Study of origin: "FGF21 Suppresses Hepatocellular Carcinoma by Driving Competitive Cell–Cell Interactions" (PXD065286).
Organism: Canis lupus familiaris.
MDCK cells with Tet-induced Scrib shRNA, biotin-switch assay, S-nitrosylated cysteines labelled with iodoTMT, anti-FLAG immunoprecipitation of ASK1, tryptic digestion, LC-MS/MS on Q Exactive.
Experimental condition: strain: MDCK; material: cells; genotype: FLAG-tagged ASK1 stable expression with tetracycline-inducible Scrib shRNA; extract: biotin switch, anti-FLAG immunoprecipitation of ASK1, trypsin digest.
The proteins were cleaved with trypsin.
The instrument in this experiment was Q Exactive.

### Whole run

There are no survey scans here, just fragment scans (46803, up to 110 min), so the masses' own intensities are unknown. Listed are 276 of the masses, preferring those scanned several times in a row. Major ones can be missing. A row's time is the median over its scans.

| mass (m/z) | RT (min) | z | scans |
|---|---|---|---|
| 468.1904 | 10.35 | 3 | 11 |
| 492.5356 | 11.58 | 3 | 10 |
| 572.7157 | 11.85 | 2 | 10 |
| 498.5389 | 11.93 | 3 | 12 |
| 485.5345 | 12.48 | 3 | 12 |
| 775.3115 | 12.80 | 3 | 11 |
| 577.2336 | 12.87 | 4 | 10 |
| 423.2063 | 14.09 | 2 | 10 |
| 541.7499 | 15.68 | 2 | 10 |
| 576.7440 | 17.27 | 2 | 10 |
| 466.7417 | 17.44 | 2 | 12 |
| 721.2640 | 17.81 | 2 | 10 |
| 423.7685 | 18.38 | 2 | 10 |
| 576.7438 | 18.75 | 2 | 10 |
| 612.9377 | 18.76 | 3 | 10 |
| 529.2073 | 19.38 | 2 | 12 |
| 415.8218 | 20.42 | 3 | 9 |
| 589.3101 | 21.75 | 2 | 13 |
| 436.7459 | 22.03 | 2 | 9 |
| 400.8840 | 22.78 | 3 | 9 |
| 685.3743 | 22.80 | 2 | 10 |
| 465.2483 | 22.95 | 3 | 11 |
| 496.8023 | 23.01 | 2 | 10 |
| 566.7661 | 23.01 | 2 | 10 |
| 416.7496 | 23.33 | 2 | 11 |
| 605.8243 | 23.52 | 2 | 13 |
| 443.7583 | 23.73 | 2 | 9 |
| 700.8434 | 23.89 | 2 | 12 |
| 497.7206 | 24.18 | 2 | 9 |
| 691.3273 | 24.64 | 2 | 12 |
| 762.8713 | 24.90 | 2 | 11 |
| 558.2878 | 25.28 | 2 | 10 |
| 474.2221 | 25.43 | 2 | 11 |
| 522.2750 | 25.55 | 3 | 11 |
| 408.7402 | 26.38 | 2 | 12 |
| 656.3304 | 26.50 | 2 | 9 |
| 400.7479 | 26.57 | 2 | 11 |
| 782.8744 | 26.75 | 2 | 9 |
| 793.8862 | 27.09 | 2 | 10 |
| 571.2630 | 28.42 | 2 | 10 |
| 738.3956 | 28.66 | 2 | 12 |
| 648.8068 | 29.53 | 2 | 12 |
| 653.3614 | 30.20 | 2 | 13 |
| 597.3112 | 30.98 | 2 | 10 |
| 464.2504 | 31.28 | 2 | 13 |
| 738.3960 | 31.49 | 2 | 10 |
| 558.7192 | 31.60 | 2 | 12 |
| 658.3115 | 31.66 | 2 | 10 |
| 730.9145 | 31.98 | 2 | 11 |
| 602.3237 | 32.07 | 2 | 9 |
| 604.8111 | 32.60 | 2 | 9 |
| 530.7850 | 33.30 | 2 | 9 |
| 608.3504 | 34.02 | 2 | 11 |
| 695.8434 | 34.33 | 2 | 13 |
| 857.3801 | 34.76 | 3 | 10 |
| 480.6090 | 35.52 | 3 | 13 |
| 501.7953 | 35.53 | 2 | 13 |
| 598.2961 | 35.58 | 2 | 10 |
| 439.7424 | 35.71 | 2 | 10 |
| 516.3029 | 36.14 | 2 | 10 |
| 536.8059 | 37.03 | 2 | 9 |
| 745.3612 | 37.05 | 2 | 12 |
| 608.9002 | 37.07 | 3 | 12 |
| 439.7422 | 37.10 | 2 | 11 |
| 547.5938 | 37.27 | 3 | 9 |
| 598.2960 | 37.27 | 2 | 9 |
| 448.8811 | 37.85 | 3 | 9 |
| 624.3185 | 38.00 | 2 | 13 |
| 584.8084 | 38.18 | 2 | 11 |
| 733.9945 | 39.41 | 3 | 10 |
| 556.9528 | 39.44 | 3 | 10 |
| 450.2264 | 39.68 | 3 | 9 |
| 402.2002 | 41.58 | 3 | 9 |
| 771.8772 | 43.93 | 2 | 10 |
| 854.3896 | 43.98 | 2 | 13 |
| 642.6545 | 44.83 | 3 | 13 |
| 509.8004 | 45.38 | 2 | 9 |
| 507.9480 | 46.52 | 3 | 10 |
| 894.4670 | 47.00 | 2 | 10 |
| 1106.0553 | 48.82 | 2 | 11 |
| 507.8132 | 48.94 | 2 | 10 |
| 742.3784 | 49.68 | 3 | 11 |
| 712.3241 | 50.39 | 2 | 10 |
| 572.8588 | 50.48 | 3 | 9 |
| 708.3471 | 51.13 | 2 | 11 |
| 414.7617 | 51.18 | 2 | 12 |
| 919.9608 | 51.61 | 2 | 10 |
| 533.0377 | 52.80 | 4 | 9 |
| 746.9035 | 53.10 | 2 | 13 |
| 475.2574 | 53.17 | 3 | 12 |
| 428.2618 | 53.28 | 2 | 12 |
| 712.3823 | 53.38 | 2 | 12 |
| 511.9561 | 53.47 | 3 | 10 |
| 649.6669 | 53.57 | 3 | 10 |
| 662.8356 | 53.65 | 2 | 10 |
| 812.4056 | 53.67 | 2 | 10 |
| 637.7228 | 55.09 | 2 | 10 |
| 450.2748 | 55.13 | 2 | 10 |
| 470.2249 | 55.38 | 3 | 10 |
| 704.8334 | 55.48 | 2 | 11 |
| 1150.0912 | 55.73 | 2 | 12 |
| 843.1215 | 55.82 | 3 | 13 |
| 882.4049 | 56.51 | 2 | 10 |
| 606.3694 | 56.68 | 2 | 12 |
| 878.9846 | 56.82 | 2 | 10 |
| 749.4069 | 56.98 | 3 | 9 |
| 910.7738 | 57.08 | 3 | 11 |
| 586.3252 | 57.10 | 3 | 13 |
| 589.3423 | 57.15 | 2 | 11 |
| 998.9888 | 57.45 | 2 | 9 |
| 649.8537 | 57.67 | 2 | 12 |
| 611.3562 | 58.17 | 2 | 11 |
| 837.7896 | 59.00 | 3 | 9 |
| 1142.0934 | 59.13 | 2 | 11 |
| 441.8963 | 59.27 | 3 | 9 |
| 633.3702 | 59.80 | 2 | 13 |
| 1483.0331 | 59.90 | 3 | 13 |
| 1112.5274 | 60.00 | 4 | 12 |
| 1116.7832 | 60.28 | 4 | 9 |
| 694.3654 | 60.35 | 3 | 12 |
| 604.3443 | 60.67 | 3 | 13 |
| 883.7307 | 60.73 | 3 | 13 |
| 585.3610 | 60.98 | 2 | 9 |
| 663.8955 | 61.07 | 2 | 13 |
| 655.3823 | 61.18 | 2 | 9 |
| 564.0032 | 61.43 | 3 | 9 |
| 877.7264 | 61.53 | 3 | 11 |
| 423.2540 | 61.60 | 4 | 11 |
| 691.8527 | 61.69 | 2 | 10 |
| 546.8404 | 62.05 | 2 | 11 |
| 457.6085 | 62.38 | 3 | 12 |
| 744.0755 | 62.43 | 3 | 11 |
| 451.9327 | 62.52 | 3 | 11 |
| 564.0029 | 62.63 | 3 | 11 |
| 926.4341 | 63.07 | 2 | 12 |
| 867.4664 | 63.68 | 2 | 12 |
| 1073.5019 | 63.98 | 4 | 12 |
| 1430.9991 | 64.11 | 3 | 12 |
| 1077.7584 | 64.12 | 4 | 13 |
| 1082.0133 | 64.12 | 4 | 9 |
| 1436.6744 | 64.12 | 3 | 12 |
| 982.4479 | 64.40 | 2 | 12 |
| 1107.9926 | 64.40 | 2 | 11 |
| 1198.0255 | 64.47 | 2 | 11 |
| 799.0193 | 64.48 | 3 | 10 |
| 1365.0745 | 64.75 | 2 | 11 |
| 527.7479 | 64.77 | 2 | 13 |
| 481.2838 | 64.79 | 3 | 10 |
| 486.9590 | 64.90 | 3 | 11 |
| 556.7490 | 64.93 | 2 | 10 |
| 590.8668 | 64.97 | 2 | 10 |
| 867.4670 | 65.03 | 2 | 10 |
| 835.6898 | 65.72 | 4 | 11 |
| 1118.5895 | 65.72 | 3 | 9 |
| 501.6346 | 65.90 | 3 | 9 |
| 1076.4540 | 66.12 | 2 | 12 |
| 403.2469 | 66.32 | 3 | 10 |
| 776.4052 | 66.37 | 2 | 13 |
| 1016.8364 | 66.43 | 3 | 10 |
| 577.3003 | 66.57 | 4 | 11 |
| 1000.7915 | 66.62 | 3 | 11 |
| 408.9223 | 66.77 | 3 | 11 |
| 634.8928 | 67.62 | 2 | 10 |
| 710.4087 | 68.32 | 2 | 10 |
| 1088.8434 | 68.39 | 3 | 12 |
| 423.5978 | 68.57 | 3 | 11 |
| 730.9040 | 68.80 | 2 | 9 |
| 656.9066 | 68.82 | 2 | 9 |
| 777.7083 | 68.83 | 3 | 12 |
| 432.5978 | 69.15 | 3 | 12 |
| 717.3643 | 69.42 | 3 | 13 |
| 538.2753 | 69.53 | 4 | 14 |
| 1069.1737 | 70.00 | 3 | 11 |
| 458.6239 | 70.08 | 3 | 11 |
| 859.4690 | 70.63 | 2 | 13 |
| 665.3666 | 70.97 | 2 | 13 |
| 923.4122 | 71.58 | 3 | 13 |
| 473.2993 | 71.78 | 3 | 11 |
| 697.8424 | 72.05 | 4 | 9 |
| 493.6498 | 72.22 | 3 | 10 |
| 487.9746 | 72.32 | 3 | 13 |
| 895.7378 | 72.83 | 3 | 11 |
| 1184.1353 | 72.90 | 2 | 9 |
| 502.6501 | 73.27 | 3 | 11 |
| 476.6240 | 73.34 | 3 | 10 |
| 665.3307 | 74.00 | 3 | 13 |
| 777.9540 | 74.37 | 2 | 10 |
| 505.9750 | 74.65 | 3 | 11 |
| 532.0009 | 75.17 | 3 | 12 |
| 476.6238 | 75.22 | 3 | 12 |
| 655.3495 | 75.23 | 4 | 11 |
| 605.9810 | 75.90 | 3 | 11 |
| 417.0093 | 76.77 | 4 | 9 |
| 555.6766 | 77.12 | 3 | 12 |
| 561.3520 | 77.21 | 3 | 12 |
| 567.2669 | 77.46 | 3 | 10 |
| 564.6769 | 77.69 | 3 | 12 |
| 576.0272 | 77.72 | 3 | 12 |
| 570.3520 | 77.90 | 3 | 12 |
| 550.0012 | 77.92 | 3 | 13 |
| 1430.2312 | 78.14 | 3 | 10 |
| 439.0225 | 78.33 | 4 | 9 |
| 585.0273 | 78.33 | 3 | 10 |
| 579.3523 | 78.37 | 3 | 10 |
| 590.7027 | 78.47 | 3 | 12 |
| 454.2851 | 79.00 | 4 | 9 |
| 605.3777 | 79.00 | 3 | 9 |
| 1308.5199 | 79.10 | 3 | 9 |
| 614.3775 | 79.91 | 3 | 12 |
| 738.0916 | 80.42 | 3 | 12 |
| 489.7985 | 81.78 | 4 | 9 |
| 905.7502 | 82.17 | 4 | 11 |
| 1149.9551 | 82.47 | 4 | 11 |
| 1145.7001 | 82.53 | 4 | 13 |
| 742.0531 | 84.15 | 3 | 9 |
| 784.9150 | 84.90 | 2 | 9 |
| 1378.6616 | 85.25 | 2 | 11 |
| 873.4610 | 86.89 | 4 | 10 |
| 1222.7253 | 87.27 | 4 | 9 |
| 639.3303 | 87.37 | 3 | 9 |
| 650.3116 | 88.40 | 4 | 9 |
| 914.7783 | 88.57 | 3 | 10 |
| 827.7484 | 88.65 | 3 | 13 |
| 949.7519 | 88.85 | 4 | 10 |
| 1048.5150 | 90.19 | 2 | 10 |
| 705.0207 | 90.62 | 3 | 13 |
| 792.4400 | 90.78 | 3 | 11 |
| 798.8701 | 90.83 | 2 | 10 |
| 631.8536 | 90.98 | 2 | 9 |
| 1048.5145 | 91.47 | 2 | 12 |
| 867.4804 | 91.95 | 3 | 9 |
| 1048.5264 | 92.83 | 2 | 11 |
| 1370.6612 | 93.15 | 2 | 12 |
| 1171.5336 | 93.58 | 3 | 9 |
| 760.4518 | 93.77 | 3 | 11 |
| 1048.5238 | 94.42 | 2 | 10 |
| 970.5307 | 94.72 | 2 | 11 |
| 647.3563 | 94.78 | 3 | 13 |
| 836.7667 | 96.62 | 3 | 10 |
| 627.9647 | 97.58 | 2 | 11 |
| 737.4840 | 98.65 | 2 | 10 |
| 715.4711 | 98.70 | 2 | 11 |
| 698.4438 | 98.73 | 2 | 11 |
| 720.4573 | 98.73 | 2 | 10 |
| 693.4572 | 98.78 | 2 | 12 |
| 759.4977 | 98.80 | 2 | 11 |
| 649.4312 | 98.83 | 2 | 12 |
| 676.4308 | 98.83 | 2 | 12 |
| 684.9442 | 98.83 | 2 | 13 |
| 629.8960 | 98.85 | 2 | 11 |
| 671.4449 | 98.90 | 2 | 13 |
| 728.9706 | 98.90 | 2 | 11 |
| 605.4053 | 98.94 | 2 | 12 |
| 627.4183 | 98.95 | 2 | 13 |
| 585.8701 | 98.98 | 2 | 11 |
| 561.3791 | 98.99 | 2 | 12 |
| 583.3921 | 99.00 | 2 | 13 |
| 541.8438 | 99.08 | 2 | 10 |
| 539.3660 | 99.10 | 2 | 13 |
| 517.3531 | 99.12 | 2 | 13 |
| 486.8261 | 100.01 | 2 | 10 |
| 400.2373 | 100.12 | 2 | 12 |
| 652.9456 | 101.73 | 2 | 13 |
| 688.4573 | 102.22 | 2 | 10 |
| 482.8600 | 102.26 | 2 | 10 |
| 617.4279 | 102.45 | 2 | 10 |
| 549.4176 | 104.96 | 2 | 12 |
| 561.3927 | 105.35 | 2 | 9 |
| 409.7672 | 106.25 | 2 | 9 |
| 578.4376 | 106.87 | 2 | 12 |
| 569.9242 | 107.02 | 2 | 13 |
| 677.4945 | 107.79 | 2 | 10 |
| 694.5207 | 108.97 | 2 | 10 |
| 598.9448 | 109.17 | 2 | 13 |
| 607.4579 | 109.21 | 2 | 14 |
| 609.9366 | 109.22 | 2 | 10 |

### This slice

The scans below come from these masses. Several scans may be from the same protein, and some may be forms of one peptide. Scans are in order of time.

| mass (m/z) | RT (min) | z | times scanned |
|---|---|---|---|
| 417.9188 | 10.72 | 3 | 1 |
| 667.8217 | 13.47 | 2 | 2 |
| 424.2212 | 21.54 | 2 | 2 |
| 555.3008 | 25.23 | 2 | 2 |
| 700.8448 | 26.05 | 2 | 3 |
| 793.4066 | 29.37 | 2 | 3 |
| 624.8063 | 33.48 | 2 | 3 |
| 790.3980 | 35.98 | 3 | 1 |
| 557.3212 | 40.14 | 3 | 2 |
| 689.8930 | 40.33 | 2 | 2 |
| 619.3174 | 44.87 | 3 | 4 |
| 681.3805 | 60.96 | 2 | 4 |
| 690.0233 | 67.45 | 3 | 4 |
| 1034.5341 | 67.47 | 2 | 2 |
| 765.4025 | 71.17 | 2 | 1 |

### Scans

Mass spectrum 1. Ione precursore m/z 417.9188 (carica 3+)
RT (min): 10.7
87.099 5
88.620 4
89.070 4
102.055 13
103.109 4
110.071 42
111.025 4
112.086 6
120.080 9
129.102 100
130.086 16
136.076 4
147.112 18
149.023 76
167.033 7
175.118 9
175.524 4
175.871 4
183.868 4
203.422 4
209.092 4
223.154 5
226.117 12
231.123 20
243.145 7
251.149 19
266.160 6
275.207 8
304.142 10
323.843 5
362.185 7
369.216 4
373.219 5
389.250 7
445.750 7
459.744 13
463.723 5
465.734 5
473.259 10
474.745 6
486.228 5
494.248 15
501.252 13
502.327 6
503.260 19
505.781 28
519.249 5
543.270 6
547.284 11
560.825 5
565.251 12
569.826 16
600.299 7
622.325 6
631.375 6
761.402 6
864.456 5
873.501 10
Possible peptides:
  IKHLEELNKK (0.99)
Source protein: Golgin A3 (GOLGA3, A0A8C0PBI3)
Ion assignments: 102.055: Imm-E; 110.071: Imm-H; 129.102: y1-H2O; 130.086: y1-NH3; 147.112: y1; 275.207: y2; 389.250: y3; 502.327: y4; 505.781: y8++; 560.825: y9-H2O++; 569.826: y9++; 631.375: y5; 873.501: y7

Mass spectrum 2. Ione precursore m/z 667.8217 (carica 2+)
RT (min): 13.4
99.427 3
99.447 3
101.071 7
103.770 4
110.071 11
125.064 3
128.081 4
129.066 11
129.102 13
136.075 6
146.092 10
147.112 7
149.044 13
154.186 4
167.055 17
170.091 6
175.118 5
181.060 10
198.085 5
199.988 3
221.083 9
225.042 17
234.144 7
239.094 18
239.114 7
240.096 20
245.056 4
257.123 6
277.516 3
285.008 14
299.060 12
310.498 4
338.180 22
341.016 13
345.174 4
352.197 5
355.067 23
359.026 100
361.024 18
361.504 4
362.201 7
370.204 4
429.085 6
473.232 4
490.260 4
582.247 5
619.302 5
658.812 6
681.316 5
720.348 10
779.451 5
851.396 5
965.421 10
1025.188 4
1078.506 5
Possible peptides:
  QQLNMTEQQSK (0.99)
Source protein: Golgin A3 (GOLGA3, A0A8C0PBI3)
Ion assignments: 101.071: a1; 129.102: y1-H2O; 147.112: y1; 234.144: y2; 239.114: b2-H2O; 240.096: b2-NH3; 257.123: b2; 345.174: y3-NH3; 352.197: b3-H2O; 362.201: y3; 370.204: b3; 473.232: y4-NH3; 490.260: y4; 619.302: y5; 658.812: precursor-H2O++; 720.348: y6; 851.396: y7; 965.421: y8; 1078.506: y9

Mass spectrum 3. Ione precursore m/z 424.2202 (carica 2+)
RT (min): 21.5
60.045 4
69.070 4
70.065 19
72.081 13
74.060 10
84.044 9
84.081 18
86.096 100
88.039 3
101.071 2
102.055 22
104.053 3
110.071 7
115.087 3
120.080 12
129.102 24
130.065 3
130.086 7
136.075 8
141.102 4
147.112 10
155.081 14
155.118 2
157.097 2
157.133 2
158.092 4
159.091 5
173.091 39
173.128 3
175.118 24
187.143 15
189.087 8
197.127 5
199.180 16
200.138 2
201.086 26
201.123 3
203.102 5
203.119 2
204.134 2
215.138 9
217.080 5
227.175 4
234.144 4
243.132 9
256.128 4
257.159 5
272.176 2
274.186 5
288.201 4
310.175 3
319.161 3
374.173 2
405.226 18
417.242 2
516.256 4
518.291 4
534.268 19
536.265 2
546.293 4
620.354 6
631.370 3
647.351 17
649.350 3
Possible peptides:
  AELEMVR (0.99)
Source protein: Golgin A3 (GOLGA3, A0A8C0PBI3)
Ion assignments: 72.081: Imm-V; 84.044: Imm-E-H2O; 86.096: Imm-L/I; 102.055: Imm-E; 104.053: Imm-M; 158.092: y1-NH3; 173.091: a2; 175.118: y1; 201.086: b2; 215.138: EL-CO internal; 243.132: EL internal; 257.159: y2-NH3; 274.186: y2; 374.173: LEM internal; 405.226: y3; 516.256: y4-H2O; 534.268: y4; 647.351: y5

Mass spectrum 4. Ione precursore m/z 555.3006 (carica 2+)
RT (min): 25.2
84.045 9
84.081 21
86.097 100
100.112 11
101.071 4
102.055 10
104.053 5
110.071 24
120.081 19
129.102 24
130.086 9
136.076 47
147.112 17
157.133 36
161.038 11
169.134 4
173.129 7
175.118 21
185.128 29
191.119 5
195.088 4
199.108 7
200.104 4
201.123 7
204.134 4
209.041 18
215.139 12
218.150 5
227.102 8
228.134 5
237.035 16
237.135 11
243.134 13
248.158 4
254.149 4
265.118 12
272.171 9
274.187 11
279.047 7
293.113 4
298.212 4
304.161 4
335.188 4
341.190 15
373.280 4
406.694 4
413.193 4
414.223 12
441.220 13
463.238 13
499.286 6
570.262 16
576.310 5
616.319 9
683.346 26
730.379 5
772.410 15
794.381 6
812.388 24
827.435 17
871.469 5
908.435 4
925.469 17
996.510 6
Possible peptides:
  LALELEHER (0.99)
Source protein: Golgin A3 (GOLGA3, A0A8C0PBI3)
Ion assignments: 84.045: Imm-E-H2O; 86.097: Imm-L/I; 102.055: Imm-E; 110.071: Imm-H; 157.133: a2; 175.118: y1; 185.128: b2; 215.139: LE-CO internal; 243.134: LE internal; 298.212: b3; 304.161: y2; 406.694: y6++; 441.220: y3; 463.238: y7++; 570.262: y4; 683.346: y5; 794.381: y6-H2O; 812.388: y6; 925.469: y7; 996.510: y8

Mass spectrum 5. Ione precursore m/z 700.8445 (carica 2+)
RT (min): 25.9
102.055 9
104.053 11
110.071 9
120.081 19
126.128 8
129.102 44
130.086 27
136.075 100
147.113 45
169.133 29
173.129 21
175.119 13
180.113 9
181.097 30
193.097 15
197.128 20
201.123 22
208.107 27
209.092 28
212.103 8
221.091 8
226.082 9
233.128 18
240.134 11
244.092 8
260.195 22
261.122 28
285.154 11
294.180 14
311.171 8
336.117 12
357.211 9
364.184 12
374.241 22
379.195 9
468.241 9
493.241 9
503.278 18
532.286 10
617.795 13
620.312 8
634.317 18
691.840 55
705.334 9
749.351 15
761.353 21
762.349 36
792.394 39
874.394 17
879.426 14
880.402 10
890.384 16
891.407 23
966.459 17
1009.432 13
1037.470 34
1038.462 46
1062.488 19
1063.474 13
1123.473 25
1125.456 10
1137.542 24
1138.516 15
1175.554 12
Possible peptides:
  QPIGNQEMENLK (0.99)
Source protein: Golgin A3 (GOLGA3, A0A8C0PBI3)
Ion assignments: 102.055: Imm-E; 104.053: Imm-M; 129.102: y1-H2O; 130.086: y1-NH3; 147.113: y1; 208.107: b2-H2O; 209.092: b2-NH3; 260.195: y2; 285.154: IGN internal; 357.211: y3-NH3; 374.241: y3; 379.195: b4-NH3; 493.241: b5-NH3; 503.278: y4; 620.312: b6-H2O; 634.317: y5; 691.840: precursor-H2O++; 749.351: b7-H2O; 874.394: y7-NH3; 880.402: b8-H2O; 891.407: y7; 1009.432: b9-H2O; 1062.488: y9; 1123.473: b10-H2O; 1175.554: y10

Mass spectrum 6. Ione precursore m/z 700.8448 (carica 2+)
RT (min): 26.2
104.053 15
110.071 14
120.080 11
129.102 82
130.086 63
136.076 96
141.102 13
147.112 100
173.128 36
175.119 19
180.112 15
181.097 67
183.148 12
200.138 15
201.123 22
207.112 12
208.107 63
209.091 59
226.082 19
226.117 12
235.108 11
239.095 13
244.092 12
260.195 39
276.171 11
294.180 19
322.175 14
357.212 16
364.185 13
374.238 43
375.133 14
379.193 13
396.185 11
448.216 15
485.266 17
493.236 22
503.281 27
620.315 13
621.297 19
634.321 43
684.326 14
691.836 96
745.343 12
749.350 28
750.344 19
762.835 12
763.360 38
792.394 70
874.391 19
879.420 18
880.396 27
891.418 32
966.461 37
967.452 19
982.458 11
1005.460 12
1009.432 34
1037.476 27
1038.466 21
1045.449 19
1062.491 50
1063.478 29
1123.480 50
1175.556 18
Same precursor as scan 5 and at about the same time. Recurring here: scan 5's y1, y2, y3, y4, y5, y7, y9 and y10.
Possible peptides:
  QPIGNQEMENLK (0.99)
Source protein: Golgin A3 (GOLGA3, A0A8C0PBI3)
Ion assignments: 104.053: Imm-M; 129.102: y1-H2O; 130.086: y1-NH3; 147.112: y1; 208.107: b2-H2O; 209.091: b2-NH3; 226.082: EN-H2O internal; 226.117: b2; 244.092: EN internal; 260.195: y2; 322.175: b3-NH3; 357.212: y3-NH3; 374.238: y3; 375.133: MEN internal; 379.193: b4-NH3; 485.266: y4-H2O; 493.236: b5-NH3; 503.281: y4; 620.315: b6-H2O; 621.297: b6-NH3; 634.321: y5; 691.836: precursor-H2O++; 745.343: y6-H2O; 749.350: b7-H2O; 750.344: b7-NH3; 763.360: y6; 874.391: y7-NH3; 880.396: b8-H2O; 891.418: y7; 1005.460: y8; 1009.432: b9-H2O; 1045.449: y9-NH3; 1062.491: y9; 1123.480: b10-H2O; 1175.556: y10

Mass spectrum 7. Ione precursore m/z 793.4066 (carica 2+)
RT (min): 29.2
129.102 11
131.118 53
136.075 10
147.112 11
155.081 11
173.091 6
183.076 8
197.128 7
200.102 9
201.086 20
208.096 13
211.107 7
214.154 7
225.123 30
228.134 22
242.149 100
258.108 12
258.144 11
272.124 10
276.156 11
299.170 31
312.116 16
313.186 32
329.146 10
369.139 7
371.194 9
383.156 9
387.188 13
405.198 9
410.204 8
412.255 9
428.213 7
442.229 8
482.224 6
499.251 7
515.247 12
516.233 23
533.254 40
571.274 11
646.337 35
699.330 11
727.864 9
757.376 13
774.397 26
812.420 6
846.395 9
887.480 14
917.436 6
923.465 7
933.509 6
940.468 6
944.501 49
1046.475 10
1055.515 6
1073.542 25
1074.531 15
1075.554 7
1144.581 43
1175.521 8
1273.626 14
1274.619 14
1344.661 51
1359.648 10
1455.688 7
Possible peptides:
  LQAEAEGLQIQEEK (0.99)
Source protein: Golgin A3 (GOLGA3, A0A8C0PBI3)
Ion assignments: 129.102: y1-H2O; 147.112: y1; 173.091: AE-CO internal; 183.076: AE-H2O internal; 200.102: QA internal; 201.086: AE internal; 214.154: a2; 225.123: b2-NH3; 242.149: b2; 258.108: QE internal; 258.144: y2-H2O; 272.124: AEA internal; 276.156: y2; 313.186: b3; 329.146: QAE internal; 371.194: IQE internal; 387.188: y3-H2O; 405.198: y3; 428.213: EGLQ internal; 442.229: b4; 499.251: QIQE internal; 515.247: y4-H2O; 516.233: y4-NH3; 533.254: y4; 646.337: y5; 699.330: b7; 727.864: y13-H2O++; 757.376: y6-NH3; 774.397: y6; 812.420: b8; 887.480: y7; 940.468: b9; 944.501: y8; 1073.542: y9; 1144.581: y10; 1273.626: y11; 1274.619: y11 13C; 1344.661: y12; 1455.688: y13-NH3
Likely co-fragmented peptide: VQALEEANNDLENK (2+, m/z 793.88): 228.134: b2; 299.170: b3; 412.255: b4; 846.395: y7; 917.436: y8; 1046.475: y9; 1175.521: y10

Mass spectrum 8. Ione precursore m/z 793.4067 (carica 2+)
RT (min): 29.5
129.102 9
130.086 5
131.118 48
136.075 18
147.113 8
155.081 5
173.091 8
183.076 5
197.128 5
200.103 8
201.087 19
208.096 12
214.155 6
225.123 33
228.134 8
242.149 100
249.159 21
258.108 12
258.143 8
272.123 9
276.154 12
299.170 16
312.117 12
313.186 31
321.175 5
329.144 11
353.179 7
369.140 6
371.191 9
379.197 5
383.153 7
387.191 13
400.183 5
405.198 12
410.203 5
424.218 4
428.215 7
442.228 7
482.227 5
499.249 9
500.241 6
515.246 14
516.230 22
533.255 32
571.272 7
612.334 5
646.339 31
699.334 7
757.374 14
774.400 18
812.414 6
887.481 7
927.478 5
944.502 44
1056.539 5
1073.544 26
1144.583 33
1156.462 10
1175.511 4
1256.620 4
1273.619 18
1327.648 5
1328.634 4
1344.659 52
Same precursor as scan 7 and at about the same time. Recurring here: scan 7's y5, y6, y7, y8, y9, y10, y11 and y12.
Possible peptides:
  LQAEAEGLQIQEEK (0.99)
Source protein: Golgin A3 (GOLGA3, A0A8C0PBI3)
Ion assignments: 129.102: y1-H2O; 130.086: y1-NH3; 147.113: y1; 173.091: AE-CO internal; 183.076: AE-H2O internal; 200.103: QA internal; 201.087: AE internal; 214.155: a2; 225.123: b2-NH3; 242.149: b2; 258.108: QE internal; 258.143: y2-H2O; 272.123: AEA internal; 276.154: y2; 299.170: GLQ internal; 313.186: b3; 329.144: QAE internal; 353.179: IQE-H2O internal; 371.191: IQE internal; 387.191: y3-H2O; 400.183: QAEA internal; 405.198: y3; 424.218: b4-H2O; 428.215: EGLQ internal; 442.228: b4; 499.249: QIQE internal; 515.246: y4-H2O; 516.230: y4-NH3; 533.255: y4; 646.339: y5; 699.334: b7; 757.374: y6-NH3; 774.400: y6; 812.414: b8; 887.481: y7; 927.478: y8-NH3; 944.502: y8; 1073.544: y9; 1144.583: y10; 1273.619: y11; 1344.659: y12

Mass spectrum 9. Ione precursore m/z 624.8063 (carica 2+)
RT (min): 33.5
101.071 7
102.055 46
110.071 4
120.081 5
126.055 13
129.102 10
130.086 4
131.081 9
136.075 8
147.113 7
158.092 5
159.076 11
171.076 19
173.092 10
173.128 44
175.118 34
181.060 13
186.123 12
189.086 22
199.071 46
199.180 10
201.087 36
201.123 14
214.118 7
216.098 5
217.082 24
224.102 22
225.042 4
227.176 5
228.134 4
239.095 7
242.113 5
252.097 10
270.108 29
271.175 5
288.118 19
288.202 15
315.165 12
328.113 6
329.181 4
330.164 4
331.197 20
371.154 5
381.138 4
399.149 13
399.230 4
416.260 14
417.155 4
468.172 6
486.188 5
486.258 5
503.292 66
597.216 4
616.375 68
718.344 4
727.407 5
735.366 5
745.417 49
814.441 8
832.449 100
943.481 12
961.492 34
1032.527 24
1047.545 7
Possible peptides:
  ESAESELSQLR (0.99)
Source protein: Golgin A3 (GOLGA3, A0A8C0PBI3)
Ion assignments: 101.071: Imm-Q; 102.055: a1; 131.081: SA-CO internal; 158.092: y1-NH3; 159.076: SA internal; 173.092: AE-CO internal; 173.128: LS-CO internal; 175.118: y1; 189.086: a2; 199.071: b2-H2O; 201.087: AE internal; 201.123: LS internal; 216.098: SQ internal; 217.082: b2; 270.108: b3-H2O; 271.175: y2-NH3; 288.118: b3; 288.202: y2; 329.181: LSQ internal; 330.164: SEL internal; 399.149: b4-H2O; 399.230: y3-NH3; 416.260: y3; 503.292: y4; 616.375: y5; 727.407: y6-H2O; 745.417: y6; 814.441: y7-H2O; 832.449: y7; 943.481: y8-H2O; 961.492: y8; 1032.527: y9

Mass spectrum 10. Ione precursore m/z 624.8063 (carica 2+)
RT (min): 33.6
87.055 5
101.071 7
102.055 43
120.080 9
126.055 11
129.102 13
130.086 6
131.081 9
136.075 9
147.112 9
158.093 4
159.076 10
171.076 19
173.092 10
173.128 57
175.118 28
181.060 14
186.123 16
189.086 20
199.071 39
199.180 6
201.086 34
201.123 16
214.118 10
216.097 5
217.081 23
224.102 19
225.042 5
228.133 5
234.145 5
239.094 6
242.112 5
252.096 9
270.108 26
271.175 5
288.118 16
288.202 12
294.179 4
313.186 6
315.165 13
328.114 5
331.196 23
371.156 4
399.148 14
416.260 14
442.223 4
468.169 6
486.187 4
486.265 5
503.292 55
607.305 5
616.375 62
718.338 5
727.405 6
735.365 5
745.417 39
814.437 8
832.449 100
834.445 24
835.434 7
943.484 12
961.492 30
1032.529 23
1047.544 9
Same precursor as scan 9 and at about the same time. Recurring here: scan 9's y2, y3, y4, y5, y6, y7, y8 and y9.
Possible peptides:
  ESAESELSQLR (0.99)
Source protein: Golgin A3 (GOLGA3, A0A8C0PBI3)
Ion assignments: 101.071: Imm-Q; 102.055: a1; 131.081: SA-CO internal; 158.093: y1-NH3; 159.076: SA internal; 173.092: AE-CO internal; 173.128: LS-CO internal; 175.118: y1; 189.086: a2; 199.071: b2-H2O; 201.086: AE internal; 201.123: LS internal; 216.097: SQ internal; 217.081: b2; 270.108: b3-H2O; 271.175: y2-NH3; 288.118: b3; 288.202: y2; 399.148: b4-H2O; 416.260: y3; 486.265: y4-NH3; 503.292: y4; 616.375: y5; 727.405: y6-H2O; 745.417: y6; 814.437: y7-H2O; 832.449: y7; 943.484: y8-H2O; 961.492: y8; 1032.529: y9

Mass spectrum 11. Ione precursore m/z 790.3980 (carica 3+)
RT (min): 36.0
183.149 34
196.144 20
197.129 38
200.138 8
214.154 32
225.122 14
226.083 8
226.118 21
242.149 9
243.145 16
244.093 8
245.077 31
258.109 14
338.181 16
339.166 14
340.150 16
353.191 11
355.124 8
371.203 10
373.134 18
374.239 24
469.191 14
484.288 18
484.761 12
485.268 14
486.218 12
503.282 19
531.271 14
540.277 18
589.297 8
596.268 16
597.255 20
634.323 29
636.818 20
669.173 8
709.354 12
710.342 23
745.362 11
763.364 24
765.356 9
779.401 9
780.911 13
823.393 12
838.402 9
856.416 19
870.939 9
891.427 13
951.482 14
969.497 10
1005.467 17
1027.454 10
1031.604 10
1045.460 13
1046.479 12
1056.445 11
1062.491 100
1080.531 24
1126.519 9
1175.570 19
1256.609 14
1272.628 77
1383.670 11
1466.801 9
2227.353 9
Compared with scan 6, the neutral mass is about 968.50 Da heavier. Recurring here: scan 6's y3, y4, y5, y6, y7, y8, y9 and y10.
Possible peptides:
  QLDEQLNKQPIGNQEMENLK (0.99)
Source protein: Golgin A3 (GOLGA3, A0A8C0PBI3)
Ion assignments: 214.154: a2; 225.122: b2-NH3; 226.083: EN-H2O internal; 226.118: QP internal; 242.149: b2; 243.145: NK internal; 244.093: EN internal; 245.077: DE internal; 258.109: EQ internal; 339.166: b3-H2O; 340.150: b3-NH3; 355.124: DEQ-H2O internal; 371.203: NKQ internal; 373.134: DEQ internal; 374.239: y3; 469.191: b4-NH3; 484.288: QLNK internal; 485.268: y4-H2O; 486.218: b4; 503.282: y4; 540.277: b9-H2O++; 589.297: b10-NH3++; 596.268: b5-H2O; 597.255: b5-NH3; 634.323: y5; 636.818: y11++; 709.354: b6-H2O; 710.342: b6-NH3; 745.362: y6-H2O; 763.364: y6; 823.393: b7-H2O; 891.427: y7; 951.482: b8-H2O; 969.497: b8; 1005.467: y8; 1045.460: y9-NH3; 1062.491: y9; 1080.531: b9-NH3; 1175.570: y10; 1272.628: y11; 1383.670: y12-NH3

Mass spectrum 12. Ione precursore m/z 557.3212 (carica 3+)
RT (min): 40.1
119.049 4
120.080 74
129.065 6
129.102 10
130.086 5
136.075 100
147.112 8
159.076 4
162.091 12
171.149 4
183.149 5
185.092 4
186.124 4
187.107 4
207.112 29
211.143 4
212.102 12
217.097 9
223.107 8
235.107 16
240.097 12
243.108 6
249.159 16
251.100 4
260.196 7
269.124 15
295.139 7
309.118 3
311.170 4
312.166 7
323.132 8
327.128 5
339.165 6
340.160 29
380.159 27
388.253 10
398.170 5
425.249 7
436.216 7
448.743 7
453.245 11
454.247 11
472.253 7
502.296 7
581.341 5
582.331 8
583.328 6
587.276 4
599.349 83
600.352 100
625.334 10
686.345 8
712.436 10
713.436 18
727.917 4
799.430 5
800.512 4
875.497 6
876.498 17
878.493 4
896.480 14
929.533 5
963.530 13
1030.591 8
Possible peptides:
  EQVVALTEANQVLKK (0.90)
Source protein: Golgin A3 (GOLGA3, A0A8C0PBI3)
Ion assignments: 129.102: y1-H2O; 130.086: y1-NH3; 147.112: y1; 240.097: b2-H2O; 339.165: b3-H2O; 599.349: y11-NH3++; 712.436: y6-NH3; 800.512: y7; 929.533: y8; 1030.591: y9
Likely co-fragmented peptide: ETNLDSLPLVDTHSK (3+, m/z 556.95): 472.253: y4; 587.276: y5; 686.345: y6; 799.430: y7; 896.480: y8

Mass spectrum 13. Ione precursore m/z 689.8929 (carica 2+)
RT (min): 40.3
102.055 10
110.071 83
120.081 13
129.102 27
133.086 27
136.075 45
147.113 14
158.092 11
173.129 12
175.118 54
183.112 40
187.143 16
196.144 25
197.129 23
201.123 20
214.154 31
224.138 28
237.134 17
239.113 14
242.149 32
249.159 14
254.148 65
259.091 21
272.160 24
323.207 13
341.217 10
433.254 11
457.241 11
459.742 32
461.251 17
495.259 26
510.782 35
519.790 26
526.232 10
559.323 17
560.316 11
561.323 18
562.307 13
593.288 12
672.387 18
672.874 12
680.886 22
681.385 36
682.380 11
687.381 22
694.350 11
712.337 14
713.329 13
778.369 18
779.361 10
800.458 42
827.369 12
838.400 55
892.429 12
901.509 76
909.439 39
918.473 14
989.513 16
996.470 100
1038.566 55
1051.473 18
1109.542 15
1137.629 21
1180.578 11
Possible peptides:
  QLVHTLQAALER (0.99)
Source protein: Golgin A3 (GOLGA3, A0A8C0PBI3)
Ion assignments: 102.055: Imm-E; 110.071: Imm-H; 158.092: y1-NH3; 175.118: y1; 214.154: a2; 224.138: b2-H2O; 237.134: VH internal; 239.113: HT internal; 242.149: b2; 323.207: b3-H2O; 341.217: b3; 461.251: b4-NH3; 510.782: y9-H2O++; 519.790: y9++; 559.323: y5; 560.316: y10-H2O++; 561.323: b5-H2O; 562.307: b5-NH3; 680.886: precursor-H2O++; 681.385: precursor-NH3++; 687.381: y6; 800.458: y7; 901.509: y8; 1038.566: y9; 1137.629: y10
Likely co-fragmented peptide: LSALSAGSNEYLR (2+, m/z 690.86): 201.123: b2; 272.160: b3; 694.350: y5; 838.400: y7; 909.439: y8; 996.470: y9

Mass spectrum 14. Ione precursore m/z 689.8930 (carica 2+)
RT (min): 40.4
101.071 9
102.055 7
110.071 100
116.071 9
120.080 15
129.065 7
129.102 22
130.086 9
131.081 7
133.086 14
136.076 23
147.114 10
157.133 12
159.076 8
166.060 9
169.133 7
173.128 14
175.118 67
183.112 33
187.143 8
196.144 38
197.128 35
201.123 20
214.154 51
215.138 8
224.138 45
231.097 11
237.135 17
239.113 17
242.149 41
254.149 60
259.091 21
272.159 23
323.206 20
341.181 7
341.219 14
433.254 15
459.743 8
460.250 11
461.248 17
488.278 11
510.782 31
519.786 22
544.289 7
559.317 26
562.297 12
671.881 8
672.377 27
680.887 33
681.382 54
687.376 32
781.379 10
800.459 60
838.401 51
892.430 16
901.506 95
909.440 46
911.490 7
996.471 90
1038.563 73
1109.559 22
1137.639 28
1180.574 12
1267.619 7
Same precursor as scan 13 and at about the same time. The peaks in common include that scan's y1, y5, y6, y7, y8, y9, y9++ and y10.
Possible peptides:
  QLVHTLQAALER (0.99)
Source protein: Golgin A3 (GOLGA3, A0A8C0PBI3)
Ion assignments: 101.071: a1; 102.055: Imm-E; 110.071: Imm-H; 175.118: y1; 187.143: TL-CO internal; 197.128: TL-H2O internal; 214.154: a2; 215.138: TL internal; 224.138: b2-H2O; 237.135: VH internal; 239.113: HT internal; 242.149: b2; 323.206: b3-H2O; 341.219: b3; 461.248: b4-NH3; 488.278: y4; 510.782: y9-H2O++; 519.786: y9++; 559.317: y5; 562.297: b5-NH3; 680.887: precursor-H2O++; 681.382: precursor-NH3++; 687.376: y6; 800.459: y7; 901.506: y8; 1038.563: y9; 1137.639: y10
Likely co-fragmented peptide: LSALSAGSNEYLR (2+, m/z 690.86): 201.123: b2; 272.159: b3; 781.379: y6; 838.401: y7; 909.440: y8; 996.471: y9; 1109.559: y10; 1267.619: y12

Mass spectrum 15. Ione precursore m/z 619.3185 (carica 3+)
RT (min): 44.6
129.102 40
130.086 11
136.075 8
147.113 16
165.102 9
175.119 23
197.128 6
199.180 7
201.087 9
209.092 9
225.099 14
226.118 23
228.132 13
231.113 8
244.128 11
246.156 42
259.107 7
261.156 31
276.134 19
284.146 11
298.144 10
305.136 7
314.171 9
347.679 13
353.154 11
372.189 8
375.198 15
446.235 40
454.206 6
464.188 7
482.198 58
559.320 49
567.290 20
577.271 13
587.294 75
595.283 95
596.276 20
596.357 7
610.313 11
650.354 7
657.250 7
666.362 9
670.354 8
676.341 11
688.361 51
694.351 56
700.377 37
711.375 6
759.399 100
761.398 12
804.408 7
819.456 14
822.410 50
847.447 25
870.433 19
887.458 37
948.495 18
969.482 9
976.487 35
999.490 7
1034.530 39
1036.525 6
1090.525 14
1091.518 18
Possible peptides:
  HSQEIVQFQAELAEAR (0.90)
Source protein: Golgin A3 (GOLGA3, A0A8C0PBI3)
Ion assignments: 175.119: y1; 201.087: AE internal; 225.099: b2; 228.132: VQ internal; 246.156: y2; 276.134: QF internal; 298.144: b5++; 314.171: AEL internal; 347.679: b6++; 353.154: b3; 375.198: y3; 446.235: y4; 454.206: a4; 464.188: b4-H2O; 482.198: b4; 559.320: y5; 567.290: a5; 577.271: b5-H2O; 595.283: b5; 670.354: y6-H2O; 676.341: b6-H2O; 688.361: y6; 694.351: b6; 759.399: y7; 822.410: b7; 870.433: y8-NH3; 887.458: y8; 969.482: b8; 1034.530: y9
Likely co-fragmented peptide: RAPFDLFENK (2+, m/z 618.82): 147.113: y1; 261.156: y2; 587.294: b5; 650.354: y5; 700.377: b6; 847.447: b7; 976.487: b8; 1090.525: b9

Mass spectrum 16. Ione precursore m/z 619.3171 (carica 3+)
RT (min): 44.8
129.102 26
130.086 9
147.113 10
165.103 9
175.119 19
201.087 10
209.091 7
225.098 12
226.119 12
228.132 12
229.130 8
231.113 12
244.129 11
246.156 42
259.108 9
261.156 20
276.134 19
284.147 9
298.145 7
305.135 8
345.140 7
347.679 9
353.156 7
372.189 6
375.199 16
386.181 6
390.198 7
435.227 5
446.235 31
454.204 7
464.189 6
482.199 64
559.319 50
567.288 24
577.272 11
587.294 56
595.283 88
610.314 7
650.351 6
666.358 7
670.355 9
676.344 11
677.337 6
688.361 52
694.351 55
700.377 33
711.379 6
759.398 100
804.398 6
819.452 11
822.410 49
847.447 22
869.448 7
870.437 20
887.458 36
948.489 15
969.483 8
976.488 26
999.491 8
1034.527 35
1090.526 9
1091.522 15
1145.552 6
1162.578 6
Same precursor as scan 15 and at about the same time. Shared peaks include that scan's y2, y3, y4, y5, y6, y7, y8 and y9.
Possible peptides:
  HSQEIVQFQAELAEAR (0.99)
Source protein: Golgin A3 (GOLGA3, A0A8C0PBI3)
Ion assignments: 175.119: y1; 201.087: AE internal; 225.098: b2; 228.132: VQ internal; 229.130: y2-NH3; 246.156: y2; 276.134: QF internal; 298.145: b5++; 345.140: SQE internal; 347.679: b6++; 353.156: b3; 375.199: y3; 435.227: y8-H2O++; 446.235: y4; 454.204: a4; 464.189: b4-H2O; 482.199: b4; 559.319: y5; 567.288: a5; 577.272: b5-H2O; 595.283: b5; 666.358: a6; 670.355: y6-H2O; 676.344: b6-H2O; 688.361: y6; 694.351: b6; 759.398: y7; 804.398: b7-H2O; 822.410: b7; 869.448: y8-H2O; 870.437: y8-NH3; 887.458: y8; 969.483: b8; 1034.527: y9; 1145.552: y10-NH3; 1162.578: y10
Likely co-fragmented peptide: RAPFDLFENK (2+, m/z 618.82): 147.113: y1; 261.156: y2; 390.198: y3; 587.294: b5; 650.351: y5; 700.377: b6; 847.447: b7; 976.488: b8; 1090.526: b9

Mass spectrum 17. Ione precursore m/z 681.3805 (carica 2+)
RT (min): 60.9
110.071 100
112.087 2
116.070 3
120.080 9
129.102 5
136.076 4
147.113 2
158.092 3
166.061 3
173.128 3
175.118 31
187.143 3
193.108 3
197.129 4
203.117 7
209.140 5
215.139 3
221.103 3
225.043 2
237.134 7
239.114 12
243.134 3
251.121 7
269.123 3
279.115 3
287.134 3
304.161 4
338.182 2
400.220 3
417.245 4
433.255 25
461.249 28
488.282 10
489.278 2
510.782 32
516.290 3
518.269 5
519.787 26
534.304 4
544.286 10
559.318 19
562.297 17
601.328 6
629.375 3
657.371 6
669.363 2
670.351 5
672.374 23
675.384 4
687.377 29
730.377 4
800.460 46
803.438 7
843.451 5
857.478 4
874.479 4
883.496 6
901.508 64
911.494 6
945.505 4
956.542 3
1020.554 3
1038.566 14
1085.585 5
Compared with scan 13, the neutral mass is about 17.02 Da lighter. The peaks in common include that scan's y1, y5, y6, y7, y8, y9 and y9++.
Possible peptides:
  (-17.03)-QLVHTLQAALER (0.99)
Source protein: Golgin A3 (GOLGA3, A0A8C0PBI3)
Ion assignments: 110.071: Imm-H; 112.087: Imm-R-NH3; 158.092: y1-NH3; 175.118: y1; 187.143: TL-CO internal; 197.129: a2; 209.140: VH-CO internal; 215.139: TL internal; 221.103: HT-H2O internal; 237.134: VH internal; 239.114: HT internal; 243.134: LE internal; 287.134: y2-NH3; 304.161: y2; 338.182: VHT internal; 400.220: y3-NH3; 417.245: y3; 433.255: a4; 461.249: b4; 488.282: y4; 510.782: y9-H2O++; 519.787: y9++; 534.304: a5; 544.286: b5-H2O; 559.318: y5; 562.297: b5; 657.371: b6-H2O; 669.363: y6-H2O; 670.351: y6-NH3; 672.374: precursor-H2O++; 675.384: b6; 687.377: y6; 800.460: y7; 803.438: b7; 874.479: b8; 883.496: y8-H2O; 901.508: y8; 945.505: b9; 1020.554: y9-H2O; 1038.566: y9

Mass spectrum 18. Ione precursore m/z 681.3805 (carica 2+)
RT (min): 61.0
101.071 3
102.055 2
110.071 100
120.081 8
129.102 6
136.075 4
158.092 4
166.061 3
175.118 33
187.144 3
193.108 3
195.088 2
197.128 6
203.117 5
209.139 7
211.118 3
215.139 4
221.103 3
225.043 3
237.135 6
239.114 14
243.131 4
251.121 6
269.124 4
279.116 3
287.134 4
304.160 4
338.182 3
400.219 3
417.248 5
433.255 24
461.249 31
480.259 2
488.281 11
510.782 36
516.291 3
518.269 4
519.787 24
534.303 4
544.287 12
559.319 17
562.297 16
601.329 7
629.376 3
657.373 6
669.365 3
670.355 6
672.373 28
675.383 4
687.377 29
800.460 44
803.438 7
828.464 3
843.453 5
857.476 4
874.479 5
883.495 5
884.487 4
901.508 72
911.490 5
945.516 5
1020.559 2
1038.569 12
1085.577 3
The same precursor as scan 17 and at about the same time. Recurring here: that scan's y3, y4, y5, y6, y7, y8, y9 and y9++.
Possible peptides:
  (-17.03)-QLVHTLQAALER (0.99)
Source protein: Golgin A3 (GOLGA3, A0A8C0PBI3)
Ion assignments: 101.071: Imm-Q; 102.055: Imm-E; 110.071: Imm-H; 158.092: y1-NH3; 175.118: y1; 187.144: TL-CO internal; 197.128: a2; 209.139: VH-CO internal; 211.118: HT-CO internal; 215.139: TL internal; 221.103: HT-H2O internal; 237.135: VH internal; 239.114: HT internal; 243.131: LE internal; 287.134: y2-NH3; 304.160: y2; 338.182: VHT internal; 400.219: y3-NH3; 417.248: y3; 433.255: a4; 461.249: b4; 480.259: HTLQ internal; 488.281: y4; 510.782: y9-H2O++; 519.787: y9++; 534.303: a5; 544.287: b5-H2O; 559.319: y5; 562.297: b5; 657.373: b6-H2O; 669.365: y6-H2O; 670.355: y6-NH3; 672.373: precursor-H2O++; 675.383: b6; 687.377: y6; 800.460: y7; 803.438: b7; 874.479: b8; 883.495: y8-H2O; 884.487: y8-NH3; 901.508: y8; 945.516: b9; 1020.559: y9-H2O; 1038.569: y9

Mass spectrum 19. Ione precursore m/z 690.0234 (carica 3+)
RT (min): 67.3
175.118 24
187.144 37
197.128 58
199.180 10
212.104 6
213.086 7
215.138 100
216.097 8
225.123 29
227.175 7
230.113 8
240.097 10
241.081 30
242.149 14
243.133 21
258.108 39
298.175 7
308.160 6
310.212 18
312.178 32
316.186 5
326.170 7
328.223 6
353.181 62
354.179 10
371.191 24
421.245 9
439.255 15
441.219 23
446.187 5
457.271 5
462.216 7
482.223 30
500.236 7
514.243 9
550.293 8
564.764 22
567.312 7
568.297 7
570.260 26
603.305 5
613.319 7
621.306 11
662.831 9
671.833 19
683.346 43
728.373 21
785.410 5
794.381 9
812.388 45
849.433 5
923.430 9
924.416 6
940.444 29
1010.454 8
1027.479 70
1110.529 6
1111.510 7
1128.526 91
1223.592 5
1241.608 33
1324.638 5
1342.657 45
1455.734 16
Possible peptides:
  ELQEIITLTSQELEEHR (0.99)
Source protein: Golgin A3 (GOLGA3, A0A8C0PBI3)
Ion assignments: 175.118: y1; 199.180: II-CO internal; 215.138: a2; 216.097: SQ internal; 225.123: b2-H2O; 227.175: II internal; 230.113: QE-CO internal; 240.097: QE-H2O internal; 242.149: LQ internal; 243.133: b2; 258.108: QE internal; 298.175: TLT-H2O internal; 310.212: IIT-H2O internal; 312.178: y2; 316.186: TLT internal; 328.223: IIT internal; 353.181: b3-H2O; 371.191: b3; 441.219: y3; 446.187: TSQE internal; 462.216: y7-NH3++; 482.223: b4-H2O; 500.236: b4; 514.243: y8++; 564.764: y9++; 570.260: y4; 613.319: b5; 621.306: y10++; 662.831: y11-H2O++; 671.833: y11++; 683.346: y5; 728.373: y12++; 794.381: y6-H2O; 812.388: y6; 849.433: y14++; 940.444: y7; 1010.454: y8-NH3; 1027.479: y8; 1128.526: y9; 1223.592: y10-H2O; 1241.608: y10; 1324.638: y11-H2O; 1342.657: y11; 1455.734: y12

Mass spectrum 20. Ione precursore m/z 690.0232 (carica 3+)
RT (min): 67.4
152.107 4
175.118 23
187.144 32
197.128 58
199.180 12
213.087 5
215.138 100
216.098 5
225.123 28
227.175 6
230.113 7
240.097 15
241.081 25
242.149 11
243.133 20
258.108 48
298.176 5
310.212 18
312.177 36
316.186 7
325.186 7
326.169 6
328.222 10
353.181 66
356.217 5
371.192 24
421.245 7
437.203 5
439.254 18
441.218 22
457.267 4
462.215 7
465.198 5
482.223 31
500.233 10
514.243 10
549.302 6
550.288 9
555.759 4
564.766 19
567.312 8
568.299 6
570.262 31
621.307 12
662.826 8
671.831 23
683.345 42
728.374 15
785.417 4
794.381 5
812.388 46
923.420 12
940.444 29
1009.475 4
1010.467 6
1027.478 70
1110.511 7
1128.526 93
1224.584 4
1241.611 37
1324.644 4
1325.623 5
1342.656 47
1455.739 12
The same precursor as scan 19 and at about the same time. The peaks in common include that scan's y9, y9++, y10, y10++, y11, y11++, y12 and y12++.
Possible peptides:
  ELQEIITLTSQELEEHR (0.99)
Source protein: Golgin A3 (GOLGA3, A0A8C0PBI3)
Ion assignments: 175.118: y1; 199.180: II-CO internal; 215.138: a2; 216.098: SQ internal; 225.123: b2-H2O; 227.175: II internal; 230.113: QE-CO internal; 240.097: QE-H2O internal; 242.149: LQ internal; 243.133: b2; 258.108: QE internal; 298.176: TLT-H2O internal; 310.212: IIT-H2O internal; 312.177: y2; 316.186: TLT internal; 328.222: IIT internal; 353.181: b3-H2O; 356.217: EII internal; 371.192: b3; 441.218: y3; 457.267: EIIT internal; 462.215: y7-NH3++; 482.223: b4-H2O; 500.233: b4; 514.243: y8++; 555.759: y9-H2O++; 564.766: y9++; 570.262: y4; 621.307: y10++; 662.826: y11-H2O++; 671.831: y11++; 683.345: y5; 728.374: y12++; 794.381: y6-H2O; 812.388: y6; 923.420: y7-NH3; 940.444: y7; 1009.475: y8-H2O; 1027.478: y8; 1110.511: y9-H2O; 1128.526: y9; 1224.584: y10-NH3; 1241.611: y10; 1324.644: y11-H2O; 1325.623: y11-NH3; 1342.656: y11; 1455.739: y12

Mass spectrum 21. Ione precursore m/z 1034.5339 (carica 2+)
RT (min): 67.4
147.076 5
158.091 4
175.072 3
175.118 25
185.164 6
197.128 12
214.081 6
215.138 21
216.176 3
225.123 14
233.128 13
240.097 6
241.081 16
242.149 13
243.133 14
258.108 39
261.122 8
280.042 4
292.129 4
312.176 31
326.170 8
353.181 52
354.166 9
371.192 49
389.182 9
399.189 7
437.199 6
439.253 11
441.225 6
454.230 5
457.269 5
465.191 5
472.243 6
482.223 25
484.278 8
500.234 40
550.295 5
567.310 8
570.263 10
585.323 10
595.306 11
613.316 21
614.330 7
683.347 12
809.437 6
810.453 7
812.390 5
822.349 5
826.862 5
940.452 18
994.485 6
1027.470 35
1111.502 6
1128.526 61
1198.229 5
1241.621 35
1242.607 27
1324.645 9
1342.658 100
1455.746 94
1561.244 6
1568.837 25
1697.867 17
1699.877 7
The same neutral mass as scan 19, in a different charge state and at about the same time. Recurring here: that scan's y5, y6, y7, y8, y9, y10, y11 and y12.
Possible peptides:
  ELQEIITLTSQELEEHR (0.99)
Source protein: Golgin A3 (GOLGA3, A0A8C0PBI3)
Ion assignments: 158.091: y1-NH3; 175.118: y1; 215.138: a2; 225.123: b2-H2O; 240.097: QE-H2O internal; 242.149: LQ internal; 243.133: b2; 258.108: QE internal; 312.176: y2; 353.181: b3-H2O; 354.166: b3-NH3; 371.192: b3; 441.225: y3; 472.243: a4; 482.223: b4-H2O; 484.278: LQEI internal; 500.234: b4; 570.263: y4; 585.323: a5; 595.306: b5-H2O; 613.316: b5; 683.347: y5; 809.437: b7-H2O; 812.390: y6; 940.452: y7; 1027.470: y8; 1111.502: y9-NH3; 1128.526: y9; 1241.621: y10; 1324.645: y11-H2O; 1342.658: y11; 1455.746: y12; 1568.837: y13; 1697.867: y14

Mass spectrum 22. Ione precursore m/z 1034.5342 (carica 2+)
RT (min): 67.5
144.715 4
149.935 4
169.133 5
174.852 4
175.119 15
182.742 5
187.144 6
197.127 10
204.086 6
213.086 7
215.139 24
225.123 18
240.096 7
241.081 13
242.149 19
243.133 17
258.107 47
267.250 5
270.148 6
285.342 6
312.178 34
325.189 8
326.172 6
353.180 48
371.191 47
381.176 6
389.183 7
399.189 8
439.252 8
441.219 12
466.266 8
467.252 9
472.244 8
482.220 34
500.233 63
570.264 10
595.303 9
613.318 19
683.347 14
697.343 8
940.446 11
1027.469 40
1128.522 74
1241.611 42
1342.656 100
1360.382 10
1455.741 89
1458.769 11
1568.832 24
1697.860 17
The same precursor as scan 21 and at about the same time. Recurring here: scan 21's y7, y8, y9, y10, y11, y12, y13 and y14.
Possible peptides:
  ELQEIITLTSQELEEHR (0.99)
Source protein: Golgin A3 (GOLGA3, A0A8C0PBI3)
Ion assignments: 175.119: y1; 215.139: a2; 225.123: b2-H2O; 240.096: QE-H2O internal; 242.149: LQ internal; 243.133: b2; 258.107: QE internal; 312.178: y2; 353.180: b3-H2O; 371.191: b3; 441.219: y3; 482.220: b4-H2O; 500.233: b4; 570.264: y4; 595.303: b5-H2O; 613.318: b5; 683.347: y5; 940.446: y7; 1027.469: y8; 1128.522: y9; 1241.611: y10; 1342.656: y11; 1455.741: y12; 1568.832: y13; 1697.860: y14

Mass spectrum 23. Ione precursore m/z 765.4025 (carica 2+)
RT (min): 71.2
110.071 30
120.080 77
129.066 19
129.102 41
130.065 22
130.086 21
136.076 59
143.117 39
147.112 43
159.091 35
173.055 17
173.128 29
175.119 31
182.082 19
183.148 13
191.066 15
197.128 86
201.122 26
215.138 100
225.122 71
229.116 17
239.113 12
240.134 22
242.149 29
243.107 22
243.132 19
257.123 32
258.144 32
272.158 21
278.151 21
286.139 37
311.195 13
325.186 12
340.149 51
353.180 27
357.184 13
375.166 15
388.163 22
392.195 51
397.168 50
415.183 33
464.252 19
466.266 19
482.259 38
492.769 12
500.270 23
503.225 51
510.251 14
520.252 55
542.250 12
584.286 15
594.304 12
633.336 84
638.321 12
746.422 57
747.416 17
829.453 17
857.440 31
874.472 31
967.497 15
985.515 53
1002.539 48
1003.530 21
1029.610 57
Possible peptides:
  ELDGIQQLLQNMK (0.99)
Source protein: Golgin A3 (GOLGA3, A0A8C0PBI3)
Ion assignments: 129.102: y1-H2O; 130.086: y1-NH3; 147.112: y1; 173.055: DG internal; 201.122: LD-CO internal; 215.138: a2; 225.122: b2-H2O; 229.116: LD internal; 242.149: IQ internal; 243.107: QN internal; 243.132: b2; 257.123: QQ internal; 278.151: y2; 286.139: LDG internal; 340.149: b3-H2O; 375.166: y3-NH3; 392.195: y3; 397.168: b4-H2O; 415.183: b4; 503.225: y4-NH3; 510.251: b5-H2O; 520.252: y4; 633.336: y5; 638.321: b6-H2O; 746.422: y6; 857.440: y7-NH3; 874.472: y7; 985.515: y8-NH3; 1002.539: y8

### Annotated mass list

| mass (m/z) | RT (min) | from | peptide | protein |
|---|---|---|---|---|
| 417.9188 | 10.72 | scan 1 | IKHLEELNKK | GOLGA3 |
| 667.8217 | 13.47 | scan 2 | QQLNMTEQQSK | GOLGA3 |
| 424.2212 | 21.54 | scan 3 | AELEMVR | GOLGA3 |
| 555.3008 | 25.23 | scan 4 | LALELEHER | GOLGA3 |
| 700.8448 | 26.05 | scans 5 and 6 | QPIGNQEMENLK | GOLGA3 |
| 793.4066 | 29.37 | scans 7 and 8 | LQAEAEGLQIQEEK | GOLGA3 |
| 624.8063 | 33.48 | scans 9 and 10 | ESAESELSQLR | GOLGA3 |
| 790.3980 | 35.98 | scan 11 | QLDEQLNKQPIGNQEMENLK | GOLGA3 |
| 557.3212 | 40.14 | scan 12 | EQVVALTEANQVLKK | GOLGA3 |
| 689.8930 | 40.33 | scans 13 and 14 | QLVHTLQAALER | GOLGA3 |
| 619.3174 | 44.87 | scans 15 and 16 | HSQEIVQFQAELAEAR | GOLGA3 |
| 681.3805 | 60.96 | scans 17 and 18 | (-17.03)-QLVHTLQAALER | GOLGA3 |
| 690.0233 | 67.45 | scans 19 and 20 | ELQEIITLTSQELEEHR | GOLGA3 |
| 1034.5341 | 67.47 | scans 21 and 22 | ELQEIITLTSQELEEHR | GOLGA3 |
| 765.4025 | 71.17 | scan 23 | ELDGIQQLLQNMK | GOLGA3 |

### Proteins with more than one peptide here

- Scans 1, 2, 3, 4, 5, 6, 7, 8, 9, 10, 11, 12, 13, 14, 15, 16, 17, 18, 19, 20, 21, 22 and 23: 13 peptides of Golgin A3 (GOLGA3, A0A8C0PBI3). These scans cover residues 934-948, 1008-1018, 1054-1070, 1090-1108, 1162-1173, 1223-1252, 1261-1280, 1295-1305 and 1307-1326 of its 1498 residues.